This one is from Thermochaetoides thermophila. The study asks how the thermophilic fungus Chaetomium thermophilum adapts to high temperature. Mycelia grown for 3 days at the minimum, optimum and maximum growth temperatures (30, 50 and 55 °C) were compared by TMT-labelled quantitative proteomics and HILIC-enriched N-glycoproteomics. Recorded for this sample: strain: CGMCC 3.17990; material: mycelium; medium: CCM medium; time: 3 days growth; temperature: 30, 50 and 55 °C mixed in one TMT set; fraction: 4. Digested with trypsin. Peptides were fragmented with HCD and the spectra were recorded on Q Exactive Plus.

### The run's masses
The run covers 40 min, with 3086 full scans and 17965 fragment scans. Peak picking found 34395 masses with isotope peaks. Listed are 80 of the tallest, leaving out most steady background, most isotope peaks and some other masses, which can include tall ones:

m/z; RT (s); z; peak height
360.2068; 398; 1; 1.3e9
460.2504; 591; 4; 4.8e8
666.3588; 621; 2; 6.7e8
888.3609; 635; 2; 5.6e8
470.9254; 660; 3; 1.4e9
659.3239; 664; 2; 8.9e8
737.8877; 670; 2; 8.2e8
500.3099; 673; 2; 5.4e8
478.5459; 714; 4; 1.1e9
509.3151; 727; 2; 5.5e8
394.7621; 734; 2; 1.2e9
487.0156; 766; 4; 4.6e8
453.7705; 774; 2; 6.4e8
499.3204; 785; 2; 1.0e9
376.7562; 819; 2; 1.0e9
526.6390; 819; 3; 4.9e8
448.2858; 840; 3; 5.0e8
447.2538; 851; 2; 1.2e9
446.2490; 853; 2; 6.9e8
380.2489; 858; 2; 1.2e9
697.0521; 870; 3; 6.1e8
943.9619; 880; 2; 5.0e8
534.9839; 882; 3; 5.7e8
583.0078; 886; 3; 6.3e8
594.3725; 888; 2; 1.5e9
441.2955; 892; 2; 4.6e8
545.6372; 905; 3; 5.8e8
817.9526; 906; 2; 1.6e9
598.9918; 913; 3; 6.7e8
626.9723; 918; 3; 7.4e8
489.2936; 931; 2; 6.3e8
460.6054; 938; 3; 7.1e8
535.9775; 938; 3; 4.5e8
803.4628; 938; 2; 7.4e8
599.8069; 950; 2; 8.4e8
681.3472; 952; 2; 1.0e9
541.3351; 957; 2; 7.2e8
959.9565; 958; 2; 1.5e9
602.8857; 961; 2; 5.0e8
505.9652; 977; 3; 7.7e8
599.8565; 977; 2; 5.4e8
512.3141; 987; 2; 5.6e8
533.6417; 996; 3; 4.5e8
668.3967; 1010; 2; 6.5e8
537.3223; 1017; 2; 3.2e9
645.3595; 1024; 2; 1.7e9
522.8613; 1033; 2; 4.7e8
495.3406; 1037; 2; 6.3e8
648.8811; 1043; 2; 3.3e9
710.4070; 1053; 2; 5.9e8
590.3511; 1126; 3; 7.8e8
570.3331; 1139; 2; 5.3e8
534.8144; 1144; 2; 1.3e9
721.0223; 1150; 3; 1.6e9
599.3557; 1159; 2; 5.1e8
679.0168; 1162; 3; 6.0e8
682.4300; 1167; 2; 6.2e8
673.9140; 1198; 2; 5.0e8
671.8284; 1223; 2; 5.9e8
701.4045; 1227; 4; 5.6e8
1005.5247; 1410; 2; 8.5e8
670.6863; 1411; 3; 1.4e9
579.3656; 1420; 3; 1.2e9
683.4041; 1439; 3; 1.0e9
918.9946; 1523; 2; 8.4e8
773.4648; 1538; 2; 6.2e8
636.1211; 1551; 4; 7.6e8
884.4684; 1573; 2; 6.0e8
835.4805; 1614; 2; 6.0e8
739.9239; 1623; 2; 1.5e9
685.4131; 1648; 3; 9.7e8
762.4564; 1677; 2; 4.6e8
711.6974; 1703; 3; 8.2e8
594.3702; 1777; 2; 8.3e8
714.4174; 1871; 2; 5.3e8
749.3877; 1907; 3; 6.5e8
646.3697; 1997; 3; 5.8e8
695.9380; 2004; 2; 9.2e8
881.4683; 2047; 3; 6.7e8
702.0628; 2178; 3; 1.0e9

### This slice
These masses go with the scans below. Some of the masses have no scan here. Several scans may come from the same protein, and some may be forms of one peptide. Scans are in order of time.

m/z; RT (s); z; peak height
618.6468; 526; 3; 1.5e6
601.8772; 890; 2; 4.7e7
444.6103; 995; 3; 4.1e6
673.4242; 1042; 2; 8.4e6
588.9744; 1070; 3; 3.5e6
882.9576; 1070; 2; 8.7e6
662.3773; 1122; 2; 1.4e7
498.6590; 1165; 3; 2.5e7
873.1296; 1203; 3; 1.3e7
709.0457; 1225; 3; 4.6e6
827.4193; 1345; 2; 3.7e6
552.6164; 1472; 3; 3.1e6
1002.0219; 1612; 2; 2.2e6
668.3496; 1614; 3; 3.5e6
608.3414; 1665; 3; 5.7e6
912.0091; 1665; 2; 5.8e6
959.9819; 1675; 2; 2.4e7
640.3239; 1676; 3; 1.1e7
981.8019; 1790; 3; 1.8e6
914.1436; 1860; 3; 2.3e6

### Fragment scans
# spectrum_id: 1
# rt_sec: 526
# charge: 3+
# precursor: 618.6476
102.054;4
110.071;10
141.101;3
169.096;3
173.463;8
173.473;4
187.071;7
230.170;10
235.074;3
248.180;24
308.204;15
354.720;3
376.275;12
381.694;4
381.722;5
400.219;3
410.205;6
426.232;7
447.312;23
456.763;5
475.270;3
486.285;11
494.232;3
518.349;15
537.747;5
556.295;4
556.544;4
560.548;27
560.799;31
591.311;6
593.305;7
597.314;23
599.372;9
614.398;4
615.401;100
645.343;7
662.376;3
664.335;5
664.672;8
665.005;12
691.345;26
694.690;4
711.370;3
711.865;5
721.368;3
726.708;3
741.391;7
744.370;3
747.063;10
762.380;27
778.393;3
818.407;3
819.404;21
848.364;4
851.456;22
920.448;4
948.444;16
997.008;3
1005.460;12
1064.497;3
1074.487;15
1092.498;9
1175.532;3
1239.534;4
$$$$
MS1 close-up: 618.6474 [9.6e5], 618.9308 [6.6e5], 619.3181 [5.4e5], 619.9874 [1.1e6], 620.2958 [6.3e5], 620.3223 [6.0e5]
Fragment ions: 376.275 is y1 +K(+229.16); 447.312 is y2 +A; 518.349 is y3 +A; 615.401 is y4 +P; 308.204 is y4^2+; 381.722 is y5^2+ +M(+15.99); 475.270 is b3 +(+229.16)-SAS; 691.345 is b5 +SE; 762.380 is b6 +A; 819.404 is b7 +G; 948.444 is b8 +E; 1005.460 is b9 +G; 1092.498 is b10 +S; 1239.534 is b11 +M(+15.99); 744.370 is b6-H2O; 1074.487 is b10-H2O; 1175.532 is b11-CH4SO; 920.448 is a8; 1064.497 is a10; 597.314 is precursor-CH4SO^3+; 141.101 is int(PA-CO); 169.096 is int(PA); 187.071 is int(GE); 235.074 is int(SM(+15.99)); 102.054 is imm. E; 230.170 is whole tag
Best candidate: (+229.16)-SASSEAGEGSM(+15.99)PAAK(+229.16) (0.99)
From: ARF GTPase activator-like protein (CTHT_0038820, G0S3T9, Chaetomium thermophilum)

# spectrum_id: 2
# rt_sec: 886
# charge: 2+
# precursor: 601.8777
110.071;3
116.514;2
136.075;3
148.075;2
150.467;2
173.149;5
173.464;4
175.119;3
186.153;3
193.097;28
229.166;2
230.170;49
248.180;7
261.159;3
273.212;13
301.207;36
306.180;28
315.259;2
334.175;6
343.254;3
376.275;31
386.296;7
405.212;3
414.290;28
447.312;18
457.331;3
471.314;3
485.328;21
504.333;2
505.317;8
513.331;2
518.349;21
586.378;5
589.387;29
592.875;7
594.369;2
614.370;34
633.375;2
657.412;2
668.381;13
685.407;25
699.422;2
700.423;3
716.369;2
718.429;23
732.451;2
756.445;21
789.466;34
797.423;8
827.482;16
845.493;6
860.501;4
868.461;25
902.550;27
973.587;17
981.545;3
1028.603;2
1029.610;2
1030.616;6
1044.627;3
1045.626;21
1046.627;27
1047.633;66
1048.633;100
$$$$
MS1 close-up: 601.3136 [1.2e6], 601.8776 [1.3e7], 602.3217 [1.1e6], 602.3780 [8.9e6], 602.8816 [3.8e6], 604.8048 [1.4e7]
Fragment ions: 376.275 is y1 +K(+229.16); 447.312 is y2 +A; 518.349 is y3 +A; 589.387 is y4 +A; 718.429 is y5 +E; 789.466 is y6 +A; 902.550 is y7 +L; 301.207 is b1 +(+229.16)-A; 414.290 is b2 +L; 485.328 is b3 +A; 614.370 is b4 +E; 685.407 is b5 +A; 756.445 is b6 +A; 827.482 is b7 +A; 700.423 is y5-H2O; 273.212 is a1; 386.296 is a2; 457.331 is a3; 586.378 is a4; 657.412 is a5; 592.875 is precursor-H2O^2+; 230.170 is whole tag
Best candidate: (+229.16)-ALAEAAAK(+229.16) (0.95)
From: Orotidine 5'-phosphate decarboxylase (CTHT_0006880, G0RYJ1, Chaetomium thermophilum)

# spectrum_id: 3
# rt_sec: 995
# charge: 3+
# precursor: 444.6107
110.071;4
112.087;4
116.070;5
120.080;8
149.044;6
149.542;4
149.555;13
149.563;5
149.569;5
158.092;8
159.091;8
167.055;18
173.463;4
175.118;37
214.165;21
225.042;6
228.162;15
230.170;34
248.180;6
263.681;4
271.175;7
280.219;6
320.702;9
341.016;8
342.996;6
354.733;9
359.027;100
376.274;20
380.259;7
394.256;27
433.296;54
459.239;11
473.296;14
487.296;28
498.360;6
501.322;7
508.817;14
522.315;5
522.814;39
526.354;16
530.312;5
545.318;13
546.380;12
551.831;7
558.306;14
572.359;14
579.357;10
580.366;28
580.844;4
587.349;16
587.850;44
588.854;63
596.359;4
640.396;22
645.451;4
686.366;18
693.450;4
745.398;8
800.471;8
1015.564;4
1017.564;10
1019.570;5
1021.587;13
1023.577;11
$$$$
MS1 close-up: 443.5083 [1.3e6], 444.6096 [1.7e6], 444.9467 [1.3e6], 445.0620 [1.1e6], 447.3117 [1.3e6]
Fragment ions: 175.118 is y1 +R; 545.318 is y4 +WAL; 745.398 is y6 +AE; 394.256 is b3^2+ +(+229.16)-K(+229.16)AE; 487.296 is b4^2+ +W; 522.814 is b5^2+ +A; 579.357 is b6^2+ +L; 158.092 is y1-NH3; 271.175 is y2-NH3; 112.087 is imm. R-NH3; 159.091 is imm. W; 230.170 is whole tag
Best candidate: (+229.16)-K(+229.16)AEWALR (0.98)
From: ribonucleoside-diphosphate reductase (CTHT_0071060, G0SFJ5, Chaetomium thermophilum)

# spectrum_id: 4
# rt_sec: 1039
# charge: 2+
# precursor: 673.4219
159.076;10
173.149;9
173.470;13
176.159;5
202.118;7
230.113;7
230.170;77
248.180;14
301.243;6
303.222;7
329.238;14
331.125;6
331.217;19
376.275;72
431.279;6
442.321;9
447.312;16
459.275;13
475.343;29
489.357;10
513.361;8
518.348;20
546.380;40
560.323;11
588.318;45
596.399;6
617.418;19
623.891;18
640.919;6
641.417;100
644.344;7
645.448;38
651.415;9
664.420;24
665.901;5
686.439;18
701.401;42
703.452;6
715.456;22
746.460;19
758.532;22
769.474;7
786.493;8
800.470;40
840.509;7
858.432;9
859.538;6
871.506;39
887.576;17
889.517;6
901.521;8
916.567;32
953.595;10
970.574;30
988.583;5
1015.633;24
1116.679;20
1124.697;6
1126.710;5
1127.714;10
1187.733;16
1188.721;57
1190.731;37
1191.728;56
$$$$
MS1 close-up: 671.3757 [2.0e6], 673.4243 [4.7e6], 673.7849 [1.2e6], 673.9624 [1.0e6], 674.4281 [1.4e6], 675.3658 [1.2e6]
Fragment ions: 376.275 is y1 +K(+229.16); 475.343 is y2 +V; 546.380 is y3 +A; 645.448 is y4 +V; 758.532 is y5 +I; 887.576 is y6 +E; 1015.633 is y7 +Q; 331.217 is b1 +(+229.16)-T; 459.275 is b2 +Q; 588.318 is b3 +E; 701.401 is b4 +I; 800.470 is b5 +V; 871.506 is b6 +A; 970.574 is b7 +V; 303.222 is a1; 431.279 is a2; 560.323 is a3; 664.420 is precursor-H2O^2+; 230.170 is whole tag
Best candidate: (+229.16)-TQEIVAVK(+229.16) (0.99)
From: Serine-threonine protein kinase-like protein (CTHT_0071600, G0SFP5, Chaetomium thermophilum)

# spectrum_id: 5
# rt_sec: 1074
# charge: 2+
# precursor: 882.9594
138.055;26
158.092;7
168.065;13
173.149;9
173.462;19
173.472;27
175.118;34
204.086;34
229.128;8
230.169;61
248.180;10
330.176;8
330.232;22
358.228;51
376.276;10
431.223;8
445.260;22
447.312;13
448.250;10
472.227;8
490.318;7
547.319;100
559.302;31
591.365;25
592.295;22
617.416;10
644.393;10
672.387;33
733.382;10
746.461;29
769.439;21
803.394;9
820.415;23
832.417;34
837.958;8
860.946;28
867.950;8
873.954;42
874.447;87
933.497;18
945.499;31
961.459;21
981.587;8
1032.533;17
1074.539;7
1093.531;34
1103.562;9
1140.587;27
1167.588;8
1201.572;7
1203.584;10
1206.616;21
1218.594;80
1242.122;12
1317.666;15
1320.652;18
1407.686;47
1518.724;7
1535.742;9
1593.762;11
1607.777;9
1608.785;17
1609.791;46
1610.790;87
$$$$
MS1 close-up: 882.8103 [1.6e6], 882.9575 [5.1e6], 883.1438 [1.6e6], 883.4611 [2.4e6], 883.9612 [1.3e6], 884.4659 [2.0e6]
Fragment ions: 175.118 is y1 +R; 448.250 is y4 +TTA; 547.319 is y5 +V; 733.382 is y7 +AD; 820.415 is y8 +S; 933.497 is y9 +L; 1093.531 is y10 +C(+57.02); 1206.616 is y11 +L; 1320.652 is y12 +N; 1407.686 is y13 +S; 358.228 is b1 +(+229.16)-Q; 445.260 is b2 +S; 559.302 is b3 +N; 672.387 is b4 +L; 832.417 is b5 +C(+57.02); 945.499 is b6 +L; 1032.533 is b7 +S; 1103.562 is b8 +A; 1218.594 is b9 +D; 1317.666 is b10 +V; 158.092 is y1-NH3; 229.128 is y2-NH3; 330.176 is y3-NH3; 431.223 is y4-NH3; 803.394 is y8-NH3; 1201.572 is b9-NH3; 330.232 is a1; 644.393 is a4; 873.954 is precursor-H2O^2+; 874.447 is precursor-NH3^2+; 230.169 is whole tag
Best candidate: (+229.16)-QSNLC(+57.02)LSADVTTAR (0.99)
From: Orotidine 5'-phosphate decarboxylase (CTHT_0006880, G0RYJ1, Chaetomium thermophilum)

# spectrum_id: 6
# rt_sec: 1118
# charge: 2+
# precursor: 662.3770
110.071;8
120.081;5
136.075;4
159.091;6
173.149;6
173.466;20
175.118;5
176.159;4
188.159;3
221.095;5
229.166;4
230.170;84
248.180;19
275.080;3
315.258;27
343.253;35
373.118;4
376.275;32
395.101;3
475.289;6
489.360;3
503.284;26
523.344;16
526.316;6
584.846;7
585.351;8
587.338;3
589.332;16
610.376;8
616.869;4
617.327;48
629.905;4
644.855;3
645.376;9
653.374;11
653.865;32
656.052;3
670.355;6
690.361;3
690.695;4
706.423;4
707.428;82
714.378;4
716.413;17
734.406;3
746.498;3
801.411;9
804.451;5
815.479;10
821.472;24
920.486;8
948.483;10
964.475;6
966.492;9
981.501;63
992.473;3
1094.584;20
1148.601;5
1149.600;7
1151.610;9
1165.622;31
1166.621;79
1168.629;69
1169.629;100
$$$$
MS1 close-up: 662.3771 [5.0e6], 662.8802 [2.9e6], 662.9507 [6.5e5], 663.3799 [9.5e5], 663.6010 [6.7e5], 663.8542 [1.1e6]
Fragment ions: 376.275 is y1 +K(+229.16); 523.344 is y2 +F; 610.376 is y3 +S; 707.428 is y4 +P; 821.472 is y5 +N; 981.501 is y6 +C(+57.02); 343.253 is b1 +(+229.16)-I; 503.284 is b2 +C(+57.02); 617.327 is b3 +N; 714.378 is b4 +P; 801.411 is b5 +S; 948.483 is b6 +F; 804.451 is y5-NH3; 964.475 is y6-NH3; 315.258 is a1; 475.289 is a2; 589.332 is a3; 920.486 is a6; 653.374 is precursor-H2O^2+; 653.865 is precursor-NH3^2+; 275.080 is int(C(+57.02)N); 120.081 is imm. F; 230.170 is whole tag
Best candidate: (+229.16)-IC(+57.02)NPSFK(+229.16) (0.99)
From: Serine-threonine protein kinase-like protein (CTHT_0071600, G0SFP5, Chaetomium thermophilum)

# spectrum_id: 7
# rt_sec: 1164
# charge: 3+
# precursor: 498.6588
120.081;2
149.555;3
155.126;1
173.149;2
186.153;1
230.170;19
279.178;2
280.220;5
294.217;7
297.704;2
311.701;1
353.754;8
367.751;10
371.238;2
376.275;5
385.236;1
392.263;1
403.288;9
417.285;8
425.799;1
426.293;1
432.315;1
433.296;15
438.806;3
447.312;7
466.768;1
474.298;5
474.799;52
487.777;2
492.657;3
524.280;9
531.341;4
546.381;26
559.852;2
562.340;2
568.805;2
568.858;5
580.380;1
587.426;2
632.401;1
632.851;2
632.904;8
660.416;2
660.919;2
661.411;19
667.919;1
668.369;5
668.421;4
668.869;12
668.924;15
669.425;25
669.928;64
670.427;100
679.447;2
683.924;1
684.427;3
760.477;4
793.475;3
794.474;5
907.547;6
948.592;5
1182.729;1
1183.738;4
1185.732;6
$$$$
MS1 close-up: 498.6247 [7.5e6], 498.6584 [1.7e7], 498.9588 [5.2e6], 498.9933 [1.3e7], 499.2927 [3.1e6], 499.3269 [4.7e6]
Fragment ions: 376.275 is y1 +K(+229.16); 433.296 is y2 +G; 546.381 is y3 +I; 661.411 is y4 +D; 760.477 is y5 +V; 907.547 is y6 +F; 587.426 is b1 +(+229.16)-K(+229.16); 294.217 is b1^2+; 367.751 is b2^2+ +F; 417.285 is b3^2+ +V; 948.592 is b4 +D; 474.799 is b4^2+; 531.341 is b5^2+ +I; 559.852 is b6^2+ +G; 492.657 is precursor-H2O^3+; 120.081 is imm. F; 230.170 is whole tag
Best candidate: (+229.16)-K(+229.16)FVDIGK(+229.16) (0.99)
From: Orotidine 5'-phosphate decarboxylase (CTHT_0006880, G0RYJ1, Chaetomium thermophilum)

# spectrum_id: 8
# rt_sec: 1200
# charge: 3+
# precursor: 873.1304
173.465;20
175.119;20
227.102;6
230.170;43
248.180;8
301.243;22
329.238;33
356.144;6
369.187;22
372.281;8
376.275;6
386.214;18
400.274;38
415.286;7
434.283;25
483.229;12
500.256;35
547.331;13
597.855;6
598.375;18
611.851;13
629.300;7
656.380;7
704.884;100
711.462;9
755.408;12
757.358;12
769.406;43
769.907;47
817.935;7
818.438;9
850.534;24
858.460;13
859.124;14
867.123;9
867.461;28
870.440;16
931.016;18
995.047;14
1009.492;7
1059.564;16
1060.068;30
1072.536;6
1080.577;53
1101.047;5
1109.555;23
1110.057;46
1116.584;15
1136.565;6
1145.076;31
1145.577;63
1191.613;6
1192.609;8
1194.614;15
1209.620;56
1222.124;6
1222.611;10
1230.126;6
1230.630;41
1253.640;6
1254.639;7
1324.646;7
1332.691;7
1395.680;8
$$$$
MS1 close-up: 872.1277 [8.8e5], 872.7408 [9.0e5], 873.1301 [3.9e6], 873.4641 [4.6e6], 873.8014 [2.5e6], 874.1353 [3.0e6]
Fragment ions: 175.119 is y1 +R; 386.214 is y3 +PN; 500.256 is y4 +N; 629.300 is y5 +E; 757.358 is y6 +Q; 870.440 is y7 +L; 1080.577 is y9 +PL; 1209.620 is y10 +E; 1324.646 is y11 +D; 1395.680 is y12 +A; 1109.555 is y19^2+; 1145.076 is y20^2+ +A; 329.238 is b1 +(+229.16)-V; 400.274 is b2 +A; 598.375 is b4 +PT; 711.462 is b5 +I; 434.283 is b6^2+ +R; 547.331 is b8^2+ +PE; 611.851 is b9^2+ +E; 704.884 is b11^2+ +AD; 769.406 is b12^2+ +E; 817.935 is b13^2+ +P; 931.016 is b15^2+ +LL; 995.047 is b16^2+ +Q; 1059.564 is b17^2+ +E; 1116.584 is b18^2+ +N; 1222.124 is b20^2+ +PN; 369.187 is y3-NH3; 483.229 is y4-NH3; 1191.613 is y10-H2O; 1101.047 is y19-NH3^2+; 1136.565 is y20-NH3^2+; 850.534 is b6-NH3; 301.243 is a1; 372.281 is a2; 867.123 is precursor-H2O^3+; 867.461 is precursor-NH3^3+; 227.102 is int(PE); 356.144 is int(PEE); 230.170 is whole tag; 769.907 is b12^2+ isotope; 818.438 is b13^2+ isotope; 1060.068 is b17^2+ isotope; 1110.057 is y19^2+ isotope; 1145.577 is y20^2+ isotope; 1192.609 is y10-H2O isotope
Best candidate: (+229.16)-VAPTIRPEEADEPLLQENPNR (0.99)
From: ribonucleoside-diphosphate reductase (CTHT_0071060, G0SFJ5, Chaetomium thermophilum)

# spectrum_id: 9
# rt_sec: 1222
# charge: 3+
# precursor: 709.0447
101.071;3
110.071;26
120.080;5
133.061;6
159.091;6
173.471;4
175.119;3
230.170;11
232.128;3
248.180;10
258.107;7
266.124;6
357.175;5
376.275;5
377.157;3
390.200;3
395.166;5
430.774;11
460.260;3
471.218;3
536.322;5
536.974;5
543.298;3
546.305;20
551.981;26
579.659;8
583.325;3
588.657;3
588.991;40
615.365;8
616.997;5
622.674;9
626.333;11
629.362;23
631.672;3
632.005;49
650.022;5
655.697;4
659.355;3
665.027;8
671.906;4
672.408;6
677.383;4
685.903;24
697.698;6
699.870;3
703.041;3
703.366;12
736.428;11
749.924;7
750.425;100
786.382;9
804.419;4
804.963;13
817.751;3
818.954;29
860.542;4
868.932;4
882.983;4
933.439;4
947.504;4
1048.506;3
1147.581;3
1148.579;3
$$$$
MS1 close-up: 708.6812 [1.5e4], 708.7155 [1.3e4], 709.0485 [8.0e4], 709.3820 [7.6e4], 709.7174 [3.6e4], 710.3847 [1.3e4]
Fragment ions: 133.061 is y1 +N; 232.128 is y2 +V; 390.200 is b1 +(+229.16)-C(+57.02); 860.542 is b3 +IK(+229.16); 430.774 is b3^2+; 536.322 is b6^2+ +PGG; 629.362 is b7^2+ +W; 685.903 is b8^2+ +L; 750.425 is b9^2+ +E; 818.954 is b10^2+ +H; 882.983 is b11^2+ +Q; 947.504 is b12^2+ +E; 471.218 is y4-H2O; 703.041 is precursor-H2O^3+; 703.366 is precursor-NH3^3+; 258.107 is int(QE); 266.124 is int(HQ); 357.175 is int(QEV); 377.157 is int(EHQ-H2O); 395.166 is int(EHQ); 101.071 is imm. Q; 110.071 is imm. H; 159.091 is imm. W; 230.170 is whole tag
Best candidate: (+229.16)-C(+57.02)IK(+229.16)PGGWLEHQEVN (0.99)
From: Methyltransferase-like protein (CTHT_0029030, G0S816, Chaetomium thermophilum)

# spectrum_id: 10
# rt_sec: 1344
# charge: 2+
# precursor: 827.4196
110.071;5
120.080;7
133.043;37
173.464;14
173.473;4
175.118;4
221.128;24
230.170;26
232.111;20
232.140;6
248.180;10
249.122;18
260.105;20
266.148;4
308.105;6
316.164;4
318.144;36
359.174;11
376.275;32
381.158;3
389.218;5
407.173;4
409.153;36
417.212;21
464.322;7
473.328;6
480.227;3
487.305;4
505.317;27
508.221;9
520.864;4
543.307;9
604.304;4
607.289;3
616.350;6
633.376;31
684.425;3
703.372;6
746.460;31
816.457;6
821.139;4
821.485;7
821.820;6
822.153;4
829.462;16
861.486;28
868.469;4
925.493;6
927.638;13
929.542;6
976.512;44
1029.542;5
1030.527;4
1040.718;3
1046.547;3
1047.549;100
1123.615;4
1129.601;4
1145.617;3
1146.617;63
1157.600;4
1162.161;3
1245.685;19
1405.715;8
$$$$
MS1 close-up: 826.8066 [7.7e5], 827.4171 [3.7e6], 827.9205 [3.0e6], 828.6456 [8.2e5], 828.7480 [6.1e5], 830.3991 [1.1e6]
Fragment ions: 376.275 is y1 +K(+229.16); 505.317 is y2 +E; 633.376 is y3 +Q; 746.460 is y4 +L; 861.486 is y5 +D; 976.512 is y6 +D; 1047.549 is y7 +A; 1146.617 is y8 +V; 1245.685 is y9 +V; 1405.715 is y10 +C(+57.02); 249.122 is b2 +TF; 409.153 is b3 +C(+57.02); 508.221 is b4 +V; 607.289 is b5 +V; 487.305 is y2-H2O; 616.350 is y3-NH3; 1029.542 is y7-H2O; 1030.527 is y7-NH3; 1129.601 is y8-NH3; 221.128 is a2; 381.158 is a3; 480.227 is a4; 232.111 is int(C(+57.02)V-CO); 260.105 is int(C(+57.02)V); 308.105 is int(FC(+57.02)); 359.174 is int(C(+57.02)VV); 407.173 is int(FC(+57.02)V); 120.080 is imm. F; 133.043 is imm. C(cam); 230.170 is whole tag
Best candidate: TFC(+57.02)VVADDLQEK(+229.16) (0.99)
From: Methyltransferase-like protein (CTHT_0029030, G0S816, Chaetomium thermophilum)

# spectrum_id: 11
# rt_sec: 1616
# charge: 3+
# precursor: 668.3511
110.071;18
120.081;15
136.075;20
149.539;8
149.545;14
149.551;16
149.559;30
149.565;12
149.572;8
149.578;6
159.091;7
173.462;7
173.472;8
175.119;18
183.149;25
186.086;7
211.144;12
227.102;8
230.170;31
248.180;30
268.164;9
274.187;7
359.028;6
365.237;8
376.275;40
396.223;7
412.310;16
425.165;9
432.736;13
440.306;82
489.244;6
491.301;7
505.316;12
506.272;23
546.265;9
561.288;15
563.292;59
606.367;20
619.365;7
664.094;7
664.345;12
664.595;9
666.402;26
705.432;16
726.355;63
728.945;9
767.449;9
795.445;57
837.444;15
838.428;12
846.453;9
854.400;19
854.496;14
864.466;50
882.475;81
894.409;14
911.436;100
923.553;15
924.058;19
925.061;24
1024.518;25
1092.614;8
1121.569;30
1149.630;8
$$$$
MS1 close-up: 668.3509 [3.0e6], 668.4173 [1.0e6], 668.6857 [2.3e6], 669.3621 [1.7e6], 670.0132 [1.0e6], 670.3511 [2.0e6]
Fragment ions: 175.119 is y1 +R; 506.272 is y4 +PSF; 563.292 is y5 +G; 726.355 is y6 +Y; 911.436 is y8 +GQ; 1024.518 is y9 +L; 1121.569 is y10 +P; 561.288 is y10^2+; 440.306 is b2 +(+229.16)-PI; 666.402 is b4 +PE; 795.445 is b5 +E; 882.475 is b6 +S; 1092.614 is b8 +PL; 1149.630 is b9 +G; 489.244 is y4-NH3; 546.265 is y5-NH3; 894.409 is y8-NH3; 864.466 is b6-H2O; 412.310 is a2; 767.449 is a5; 183.149 is int(IP-CO); 186.086 is int(GQ); 211.144 is int(IP); 227.102 is int(PE); 268.164 is int(PLG); 396.223 is int(PLGQ); 120.081 is imm. F; 136.075 is imm. Y; 230.170 is whole tag
Best candidate: (+229.16)-PIPEESPLGQYGPSFR (0.99)
From: Methyltransferase-like protein (CTHT_0029030, G0S816, Chaetomium thermophilum)

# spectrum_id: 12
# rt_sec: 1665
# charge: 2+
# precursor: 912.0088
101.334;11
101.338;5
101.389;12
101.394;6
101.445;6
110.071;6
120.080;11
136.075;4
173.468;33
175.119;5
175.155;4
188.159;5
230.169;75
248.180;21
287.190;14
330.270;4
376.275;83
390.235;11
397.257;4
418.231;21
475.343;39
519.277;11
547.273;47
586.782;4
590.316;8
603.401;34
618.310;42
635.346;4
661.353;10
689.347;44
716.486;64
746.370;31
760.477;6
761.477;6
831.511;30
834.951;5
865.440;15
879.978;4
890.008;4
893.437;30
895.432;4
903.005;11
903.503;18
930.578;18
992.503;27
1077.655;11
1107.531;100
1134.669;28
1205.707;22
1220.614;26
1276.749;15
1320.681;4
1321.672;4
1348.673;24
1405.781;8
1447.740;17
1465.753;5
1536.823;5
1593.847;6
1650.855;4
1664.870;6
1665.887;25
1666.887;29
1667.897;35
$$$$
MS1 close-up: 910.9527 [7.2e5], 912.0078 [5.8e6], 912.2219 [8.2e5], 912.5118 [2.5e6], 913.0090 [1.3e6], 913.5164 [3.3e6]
Fragment ions: 376.275 is y1 +K(+229.16); 475.343 is y2 +V; 603.401 is y3 +Q; 716.486 is y4 +I; 831.511 is y5 +D; 930.578 is y6 +V; 1077.655 is y7 +F; 1134.669 is y8 +G; 1205.707 is y9 +A; 1276.749 is y10 +A; 1405.781 is y11 +E; 1536.823 is y12 +M; 287.190 is b1 +(+229.16)-G; 418.231 is b2 +M; 547.273 is b3 +E; 618.310 is b4 +A; 689.347 is b5 +A; 746.370 is b6 +G; 893.437 is b7 +F; 992.503 is b8 +V; 1107.531 is b9 +D; 1220.614 is b10 +I; 1348.673 is b11 +Q; 1447.740 is b12 +V; 390.235 is a2; 519.277 is a3; 590.316 is a4; 661.353 is a5; 865.440 is a7; 1320.681 is a11; 903.005 is precursor-H2O^2+; 903.503 is precursor-NH3^2+; 120.080 is imm. F; 230.169 is whole tag
Best candidate: (+229.16)-GMEAAGFVDIQVK(+229.16) (0.99)
From: a variant or close relative of Methyltransferase-like protein (CTHT_0029030, G0S816, Chaetomium thermophilum)

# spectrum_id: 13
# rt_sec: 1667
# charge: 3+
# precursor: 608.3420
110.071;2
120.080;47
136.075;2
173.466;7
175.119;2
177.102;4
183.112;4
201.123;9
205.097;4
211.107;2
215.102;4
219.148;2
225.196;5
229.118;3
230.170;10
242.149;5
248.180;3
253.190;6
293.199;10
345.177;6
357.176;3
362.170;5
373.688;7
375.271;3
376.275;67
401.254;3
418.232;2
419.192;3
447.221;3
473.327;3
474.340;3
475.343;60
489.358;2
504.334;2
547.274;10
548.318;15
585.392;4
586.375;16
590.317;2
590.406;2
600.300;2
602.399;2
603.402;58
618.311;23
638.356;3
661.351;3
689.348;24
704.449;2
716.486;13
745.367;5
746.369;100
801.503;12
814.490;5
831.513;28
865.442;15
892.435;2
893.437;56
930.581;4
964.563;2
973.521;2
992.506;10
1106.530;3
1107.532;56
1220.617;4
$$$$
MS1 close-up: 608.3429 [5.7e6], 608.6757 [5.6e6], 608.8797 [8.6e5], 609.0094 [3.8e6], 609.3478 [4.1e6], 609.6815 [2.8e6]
Same neutral mass as scan 12, in a different charge state and at about the same time. Recurring here: scan 12's b9, b10, y1, y2, y3, y4, y5 and y6.
Fragment ions: 376.275 is y1 +K(+229.16); 475.343 is y2 +V; 603.402 is y3 +Q; 716.486 is y4 +I; 831.513 is y5 +D; 930.581 is y6 +V; 418.232 is b2 +(+229.16)-GM; 547.274 is b3 +E; 618.311 is b4 +A; 689.348 is b5 +A; 746.369 is b6 +G; 893.437 is b7 +F; 992.506 is b8 +V; 1107.532 is b9 +D; 1220.617 is b10 +I; 585.392 is y3-H2O; 586.375 is y3-NH3; 814.490 is y5-NH3; 600.300 is b4-H2O; 590.317 is a4; 661.351 is a5; 865.442 is a7; 177.102 is int(GF-CO); 201.123 is int(DI-CO); 205.097 is int(GF); 215.102 is int(VD); 229.118 is int(DI); 242.149 is int(IQ); 357.176 is int(DIQ); 362.170 is int(FVD); 419.192 is int(GFVD); 120.080 is imm. F; 230.170 is whole tag
Best candidate: (+229.16)-GMEAAGFVDIQVK(+229.16) (0.99)
From: a variant or close relative of Methyltransferase-like protein (CTHT_0029030, G0S816, Chaetomium thermophilum)

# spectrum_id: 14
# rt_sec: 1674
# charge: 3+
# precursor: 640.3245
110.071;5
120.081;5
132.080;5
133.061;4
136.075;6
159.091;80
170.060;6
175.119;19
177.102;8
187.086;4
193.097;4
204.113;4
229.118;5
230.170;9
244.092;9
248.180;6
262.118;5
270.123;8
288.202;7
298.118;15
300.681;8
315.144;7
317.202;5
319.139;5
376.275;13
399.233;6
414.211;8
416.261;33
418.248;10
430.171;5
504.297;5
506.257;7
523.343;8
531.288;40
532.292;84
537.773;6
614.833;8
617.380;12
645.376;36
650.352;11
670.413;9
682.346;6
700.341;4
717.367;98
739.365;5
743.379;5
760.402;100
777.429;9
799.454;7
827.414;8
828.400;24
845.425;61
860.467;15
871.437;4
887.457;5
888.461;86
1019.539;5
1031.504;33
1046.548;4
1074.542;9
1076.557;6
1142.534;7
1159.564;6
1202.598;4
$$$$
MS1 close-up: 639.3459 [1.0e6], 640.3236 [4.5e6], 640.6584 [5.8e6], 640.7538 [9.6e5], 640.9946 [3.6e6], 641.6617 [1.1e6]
Fragment ions: 175.119 is y1 +R; 288.202 is y2 +L; 416.261 is y3 +Q; 531.288 is y4 +D; 717.367 is y5 +W; 845.425 is y6 +Q; 1031.504 is y7 +W; 1159.564 is y8 +Q; 317.202 is b1 +(+229.16)-S; 418.248 is b2 +T; 532.292 is b3 +N; 645.376 is b4 +L; 760.402 is b5 +D; 888.461 is b6 +Q; 1074.542 is b7 +W; 1202.598 is b8 +Q; 399.233 is y3-NH3; 700.341 is y5-NH3; 827.414 is y6-H2O; 828.400 is y6-NH3; 414.211 is y6-H2O^2+; 1142.534 is y8-NH3; 743.379 is b5-NH3; 871.437 is b6-NH3; 504.297 is a3; 617.380 is a4; 860.467 is a6; 1046.548 is a7; 229.118 is int(LD); 244.092 is int(DQ); 315.144 is int(QW); 430.171 is int(DQW); 159.091 is imm. W; 230.170 is whole tag
Best candidate: (+229.16)-STNLDQWQWDQLR (0.99)
From: ARF GTPase activator-like protein (CTHT_0038820, G0S3T9, Chaetomium thermophilum)

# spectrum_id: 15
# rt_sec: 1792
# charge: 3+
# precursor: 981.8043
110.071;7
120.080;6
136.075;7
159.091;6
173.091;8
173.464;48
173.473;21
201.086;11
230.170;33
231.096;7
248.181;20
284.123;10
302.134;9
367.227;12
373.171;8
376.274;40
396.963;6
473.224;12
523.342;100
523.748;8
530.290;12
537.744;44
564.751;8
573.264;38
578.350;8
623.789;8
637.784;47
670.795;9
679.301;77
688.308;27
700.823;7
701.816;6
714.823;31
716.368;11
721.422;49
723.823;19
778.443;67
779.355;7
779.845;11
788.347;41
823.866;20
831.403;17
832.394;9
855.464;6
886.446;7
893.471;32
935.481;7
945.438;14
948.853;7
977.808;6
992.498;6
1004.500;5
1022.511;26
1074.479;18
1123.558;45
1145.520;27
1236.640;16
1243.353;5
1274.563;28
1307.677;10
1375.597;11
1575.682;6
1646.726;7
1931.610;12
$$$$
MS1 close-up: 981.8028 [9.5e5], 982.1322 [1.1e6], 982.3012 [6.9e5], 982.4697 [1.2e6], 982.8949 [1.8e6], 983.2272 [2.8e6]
Fragment ions: no assignments
Best candidate: none found

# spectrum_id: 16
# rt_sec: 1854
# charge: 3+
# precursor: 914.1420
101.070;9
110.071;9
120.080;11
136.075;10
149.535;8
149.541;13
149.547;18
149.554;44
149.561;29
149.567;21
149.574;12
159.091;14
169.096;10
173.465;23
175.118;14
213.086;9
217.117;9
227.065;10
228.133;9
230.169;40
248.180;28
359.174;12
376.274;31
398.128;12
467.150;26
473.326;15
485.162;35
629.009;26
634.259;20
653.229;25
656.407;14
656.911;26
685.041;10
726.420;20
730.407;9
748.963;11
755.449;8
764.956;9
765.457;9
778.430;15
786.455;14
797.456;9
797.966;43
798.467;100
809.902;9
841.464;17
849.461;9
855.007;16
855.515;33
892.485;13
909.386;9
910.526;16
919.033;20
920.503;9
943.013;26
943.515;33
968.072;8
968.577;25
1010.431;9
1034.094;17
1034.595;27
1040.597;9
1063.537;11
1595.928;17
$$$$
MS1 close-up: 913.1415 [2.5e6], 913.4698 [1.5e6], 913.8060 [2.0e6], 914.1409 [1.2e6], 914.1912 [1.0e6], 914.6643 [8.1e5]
Fragment ions: 376.274 is y1 +K(+229.16); 778.430 is y5; 849.461 is y6 +A; 920.503 is y7 +A; 786.455 is b5; 101.070 is imm. Q; 230.169 is whole tag
Best candidate: (+229.16)-QEVTVM(+15.99)EIDQQAEAAAGDMVK(+229.16) selected as M+3 (0.40) / (+229.16)-M(+15.99)RDAYSFGQSRDVNVAPAGPK(+229.16) (0.15)
The evidence is split between these peptides.
From: t-SNARE coiled-coil homology domain-containing protein (CTHT_0048070, G0SAW9, Chaetomium thermophilum), if the peptide is right

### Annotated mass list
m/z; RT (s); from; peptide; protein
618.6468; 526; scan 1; (+229.16)-SASSEAGEGSM(+15.99)PAAK(+229.16); ARF GTPase activator-like protein (G0S3T9)
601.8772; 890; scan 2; (+229.16)-ALAEAAAK(+229.16); Orotidine 5'-phosphate decarboxylase (G0RYJ1)
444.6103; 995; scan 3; (+229.16)-K(+229.16)AEWALR; ribonucleoside-diphosphate reductase (G0SFJ5)
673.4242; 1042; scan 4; (+229.16)-TQEIVAVK(+229.16); Serine-threonine protein kinase-like protein (G0SFP5)
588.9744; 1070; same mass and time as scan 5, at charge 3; (+229.16)-QSNLC(+57.02)LSADVTTAR; Orotidine 5'-phosphate decarboxylase (G0RYJ1)
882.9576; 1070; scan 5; (+229.16)-QSNLC(+57.02)LSADVTTAR; Orotidine 5'-phosphate decarboxylase (G0RYJ1)
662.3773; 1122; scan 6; (+229.16)-IC(+57.02)NPSFK(+229.16); Serine-threonine protein kinase-like protein (G0SFP5)
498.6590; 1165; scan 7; (+229.16)-K(+229.16)FVDIGK(+229.16); Orotidine 5'-phosphate decarboxylase (G0RYJ1)
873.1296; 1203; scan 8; (+229.16)-VAPTIRPEEADEPLLQENPNR; ribonucleoside-diphosphate reductase (G0SFJ5)
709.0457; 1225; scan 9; (+229.16)-C(+57.02)IK(+229.16)PGGWLEHQEVN; Methyltransferase-like protein (G0S816)
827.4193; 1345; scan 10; TFC(+57.02)VVADDLQEK(+229.16); Methyltransferase-like protein (G0S816)
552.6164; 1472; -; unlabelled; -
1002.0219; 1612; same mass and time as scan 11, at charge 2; (+229.16)-PIPEESPLGQYGPSFR; Methyltransferase-like protein (G0S816)
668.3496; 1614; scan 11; (+229.16)-PIPEESPLGQYGPSFR; Methyltransferase-like protein (G0S816)
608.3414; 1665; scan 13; (+229.16)-GMEAAGFVDIQVK(+229.16); a variant or close relative of Methyltransferase-like protein (G0S816)
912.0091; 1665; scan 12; (+229.16)-GMEAAGFVDIQVK(+229.16); a variant or close relative of Methyltransferase-like protein (G0S816)
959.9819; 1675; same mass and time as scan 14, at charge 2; (+229.16)-STNLDQWQWDQLR; ARF GTPase activator-like protein (G0S3T9)
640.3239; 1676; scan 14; (+229.16)-STNLDQWQWDQLR; ARF GTPase activator-like protein (G0S3T9)
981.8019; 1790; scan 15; unlabelled; -
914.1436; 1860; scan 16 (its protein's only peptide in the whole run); (+229.16)-QEVTVM(+15.99)EIDQQAEAAAGDMVK(+229.16) selected as M+3 (only a guess); t-SNARE coiled-coil homology domain-containing protein (G0SAW9), if the peptide is right (rests on one peptide)

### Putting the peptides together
- Scans 1 and 14: 2 peptides of ARF GTPase activator-like protein (CTHT_0038820, G0S3T9, Chaetomium thermophilum). These scans cover residues 67-79 and 208-222 of its 494 residues.
- Scans 2, 5 and 7: 3 peptides of Orotidine 5'-phosphate decarboxylase (CTHT_0006880, G0RYJ1, Chaetomium thermophilum). These scans cover residues 36-49, 103-109 and 142-149 of its 369 residues.
- Scans 3 and 8: 2 peptides of ribonucleoside-diphosphate reductase (CTHT_0071060, G0SFJ5, Chaetomium thermophilum). These scans cover residues 69-89 and 217-223 of its 420 residues.
- Scans 4 and 6: 2 peptides of Serine-threonine protein kinase-like protein (CTHT_0071600, G0SFP5, Chaetomium thermophilum). These scans cover residues 375-381 and 452-459 of its 1016 residues.
- Scans 9, 10, 11, 12 and 13: 4 peptides of Methyltransferase-like protein (CTHT_0029030, G0S816, Chaetomium thermophilum) or of its close relatives.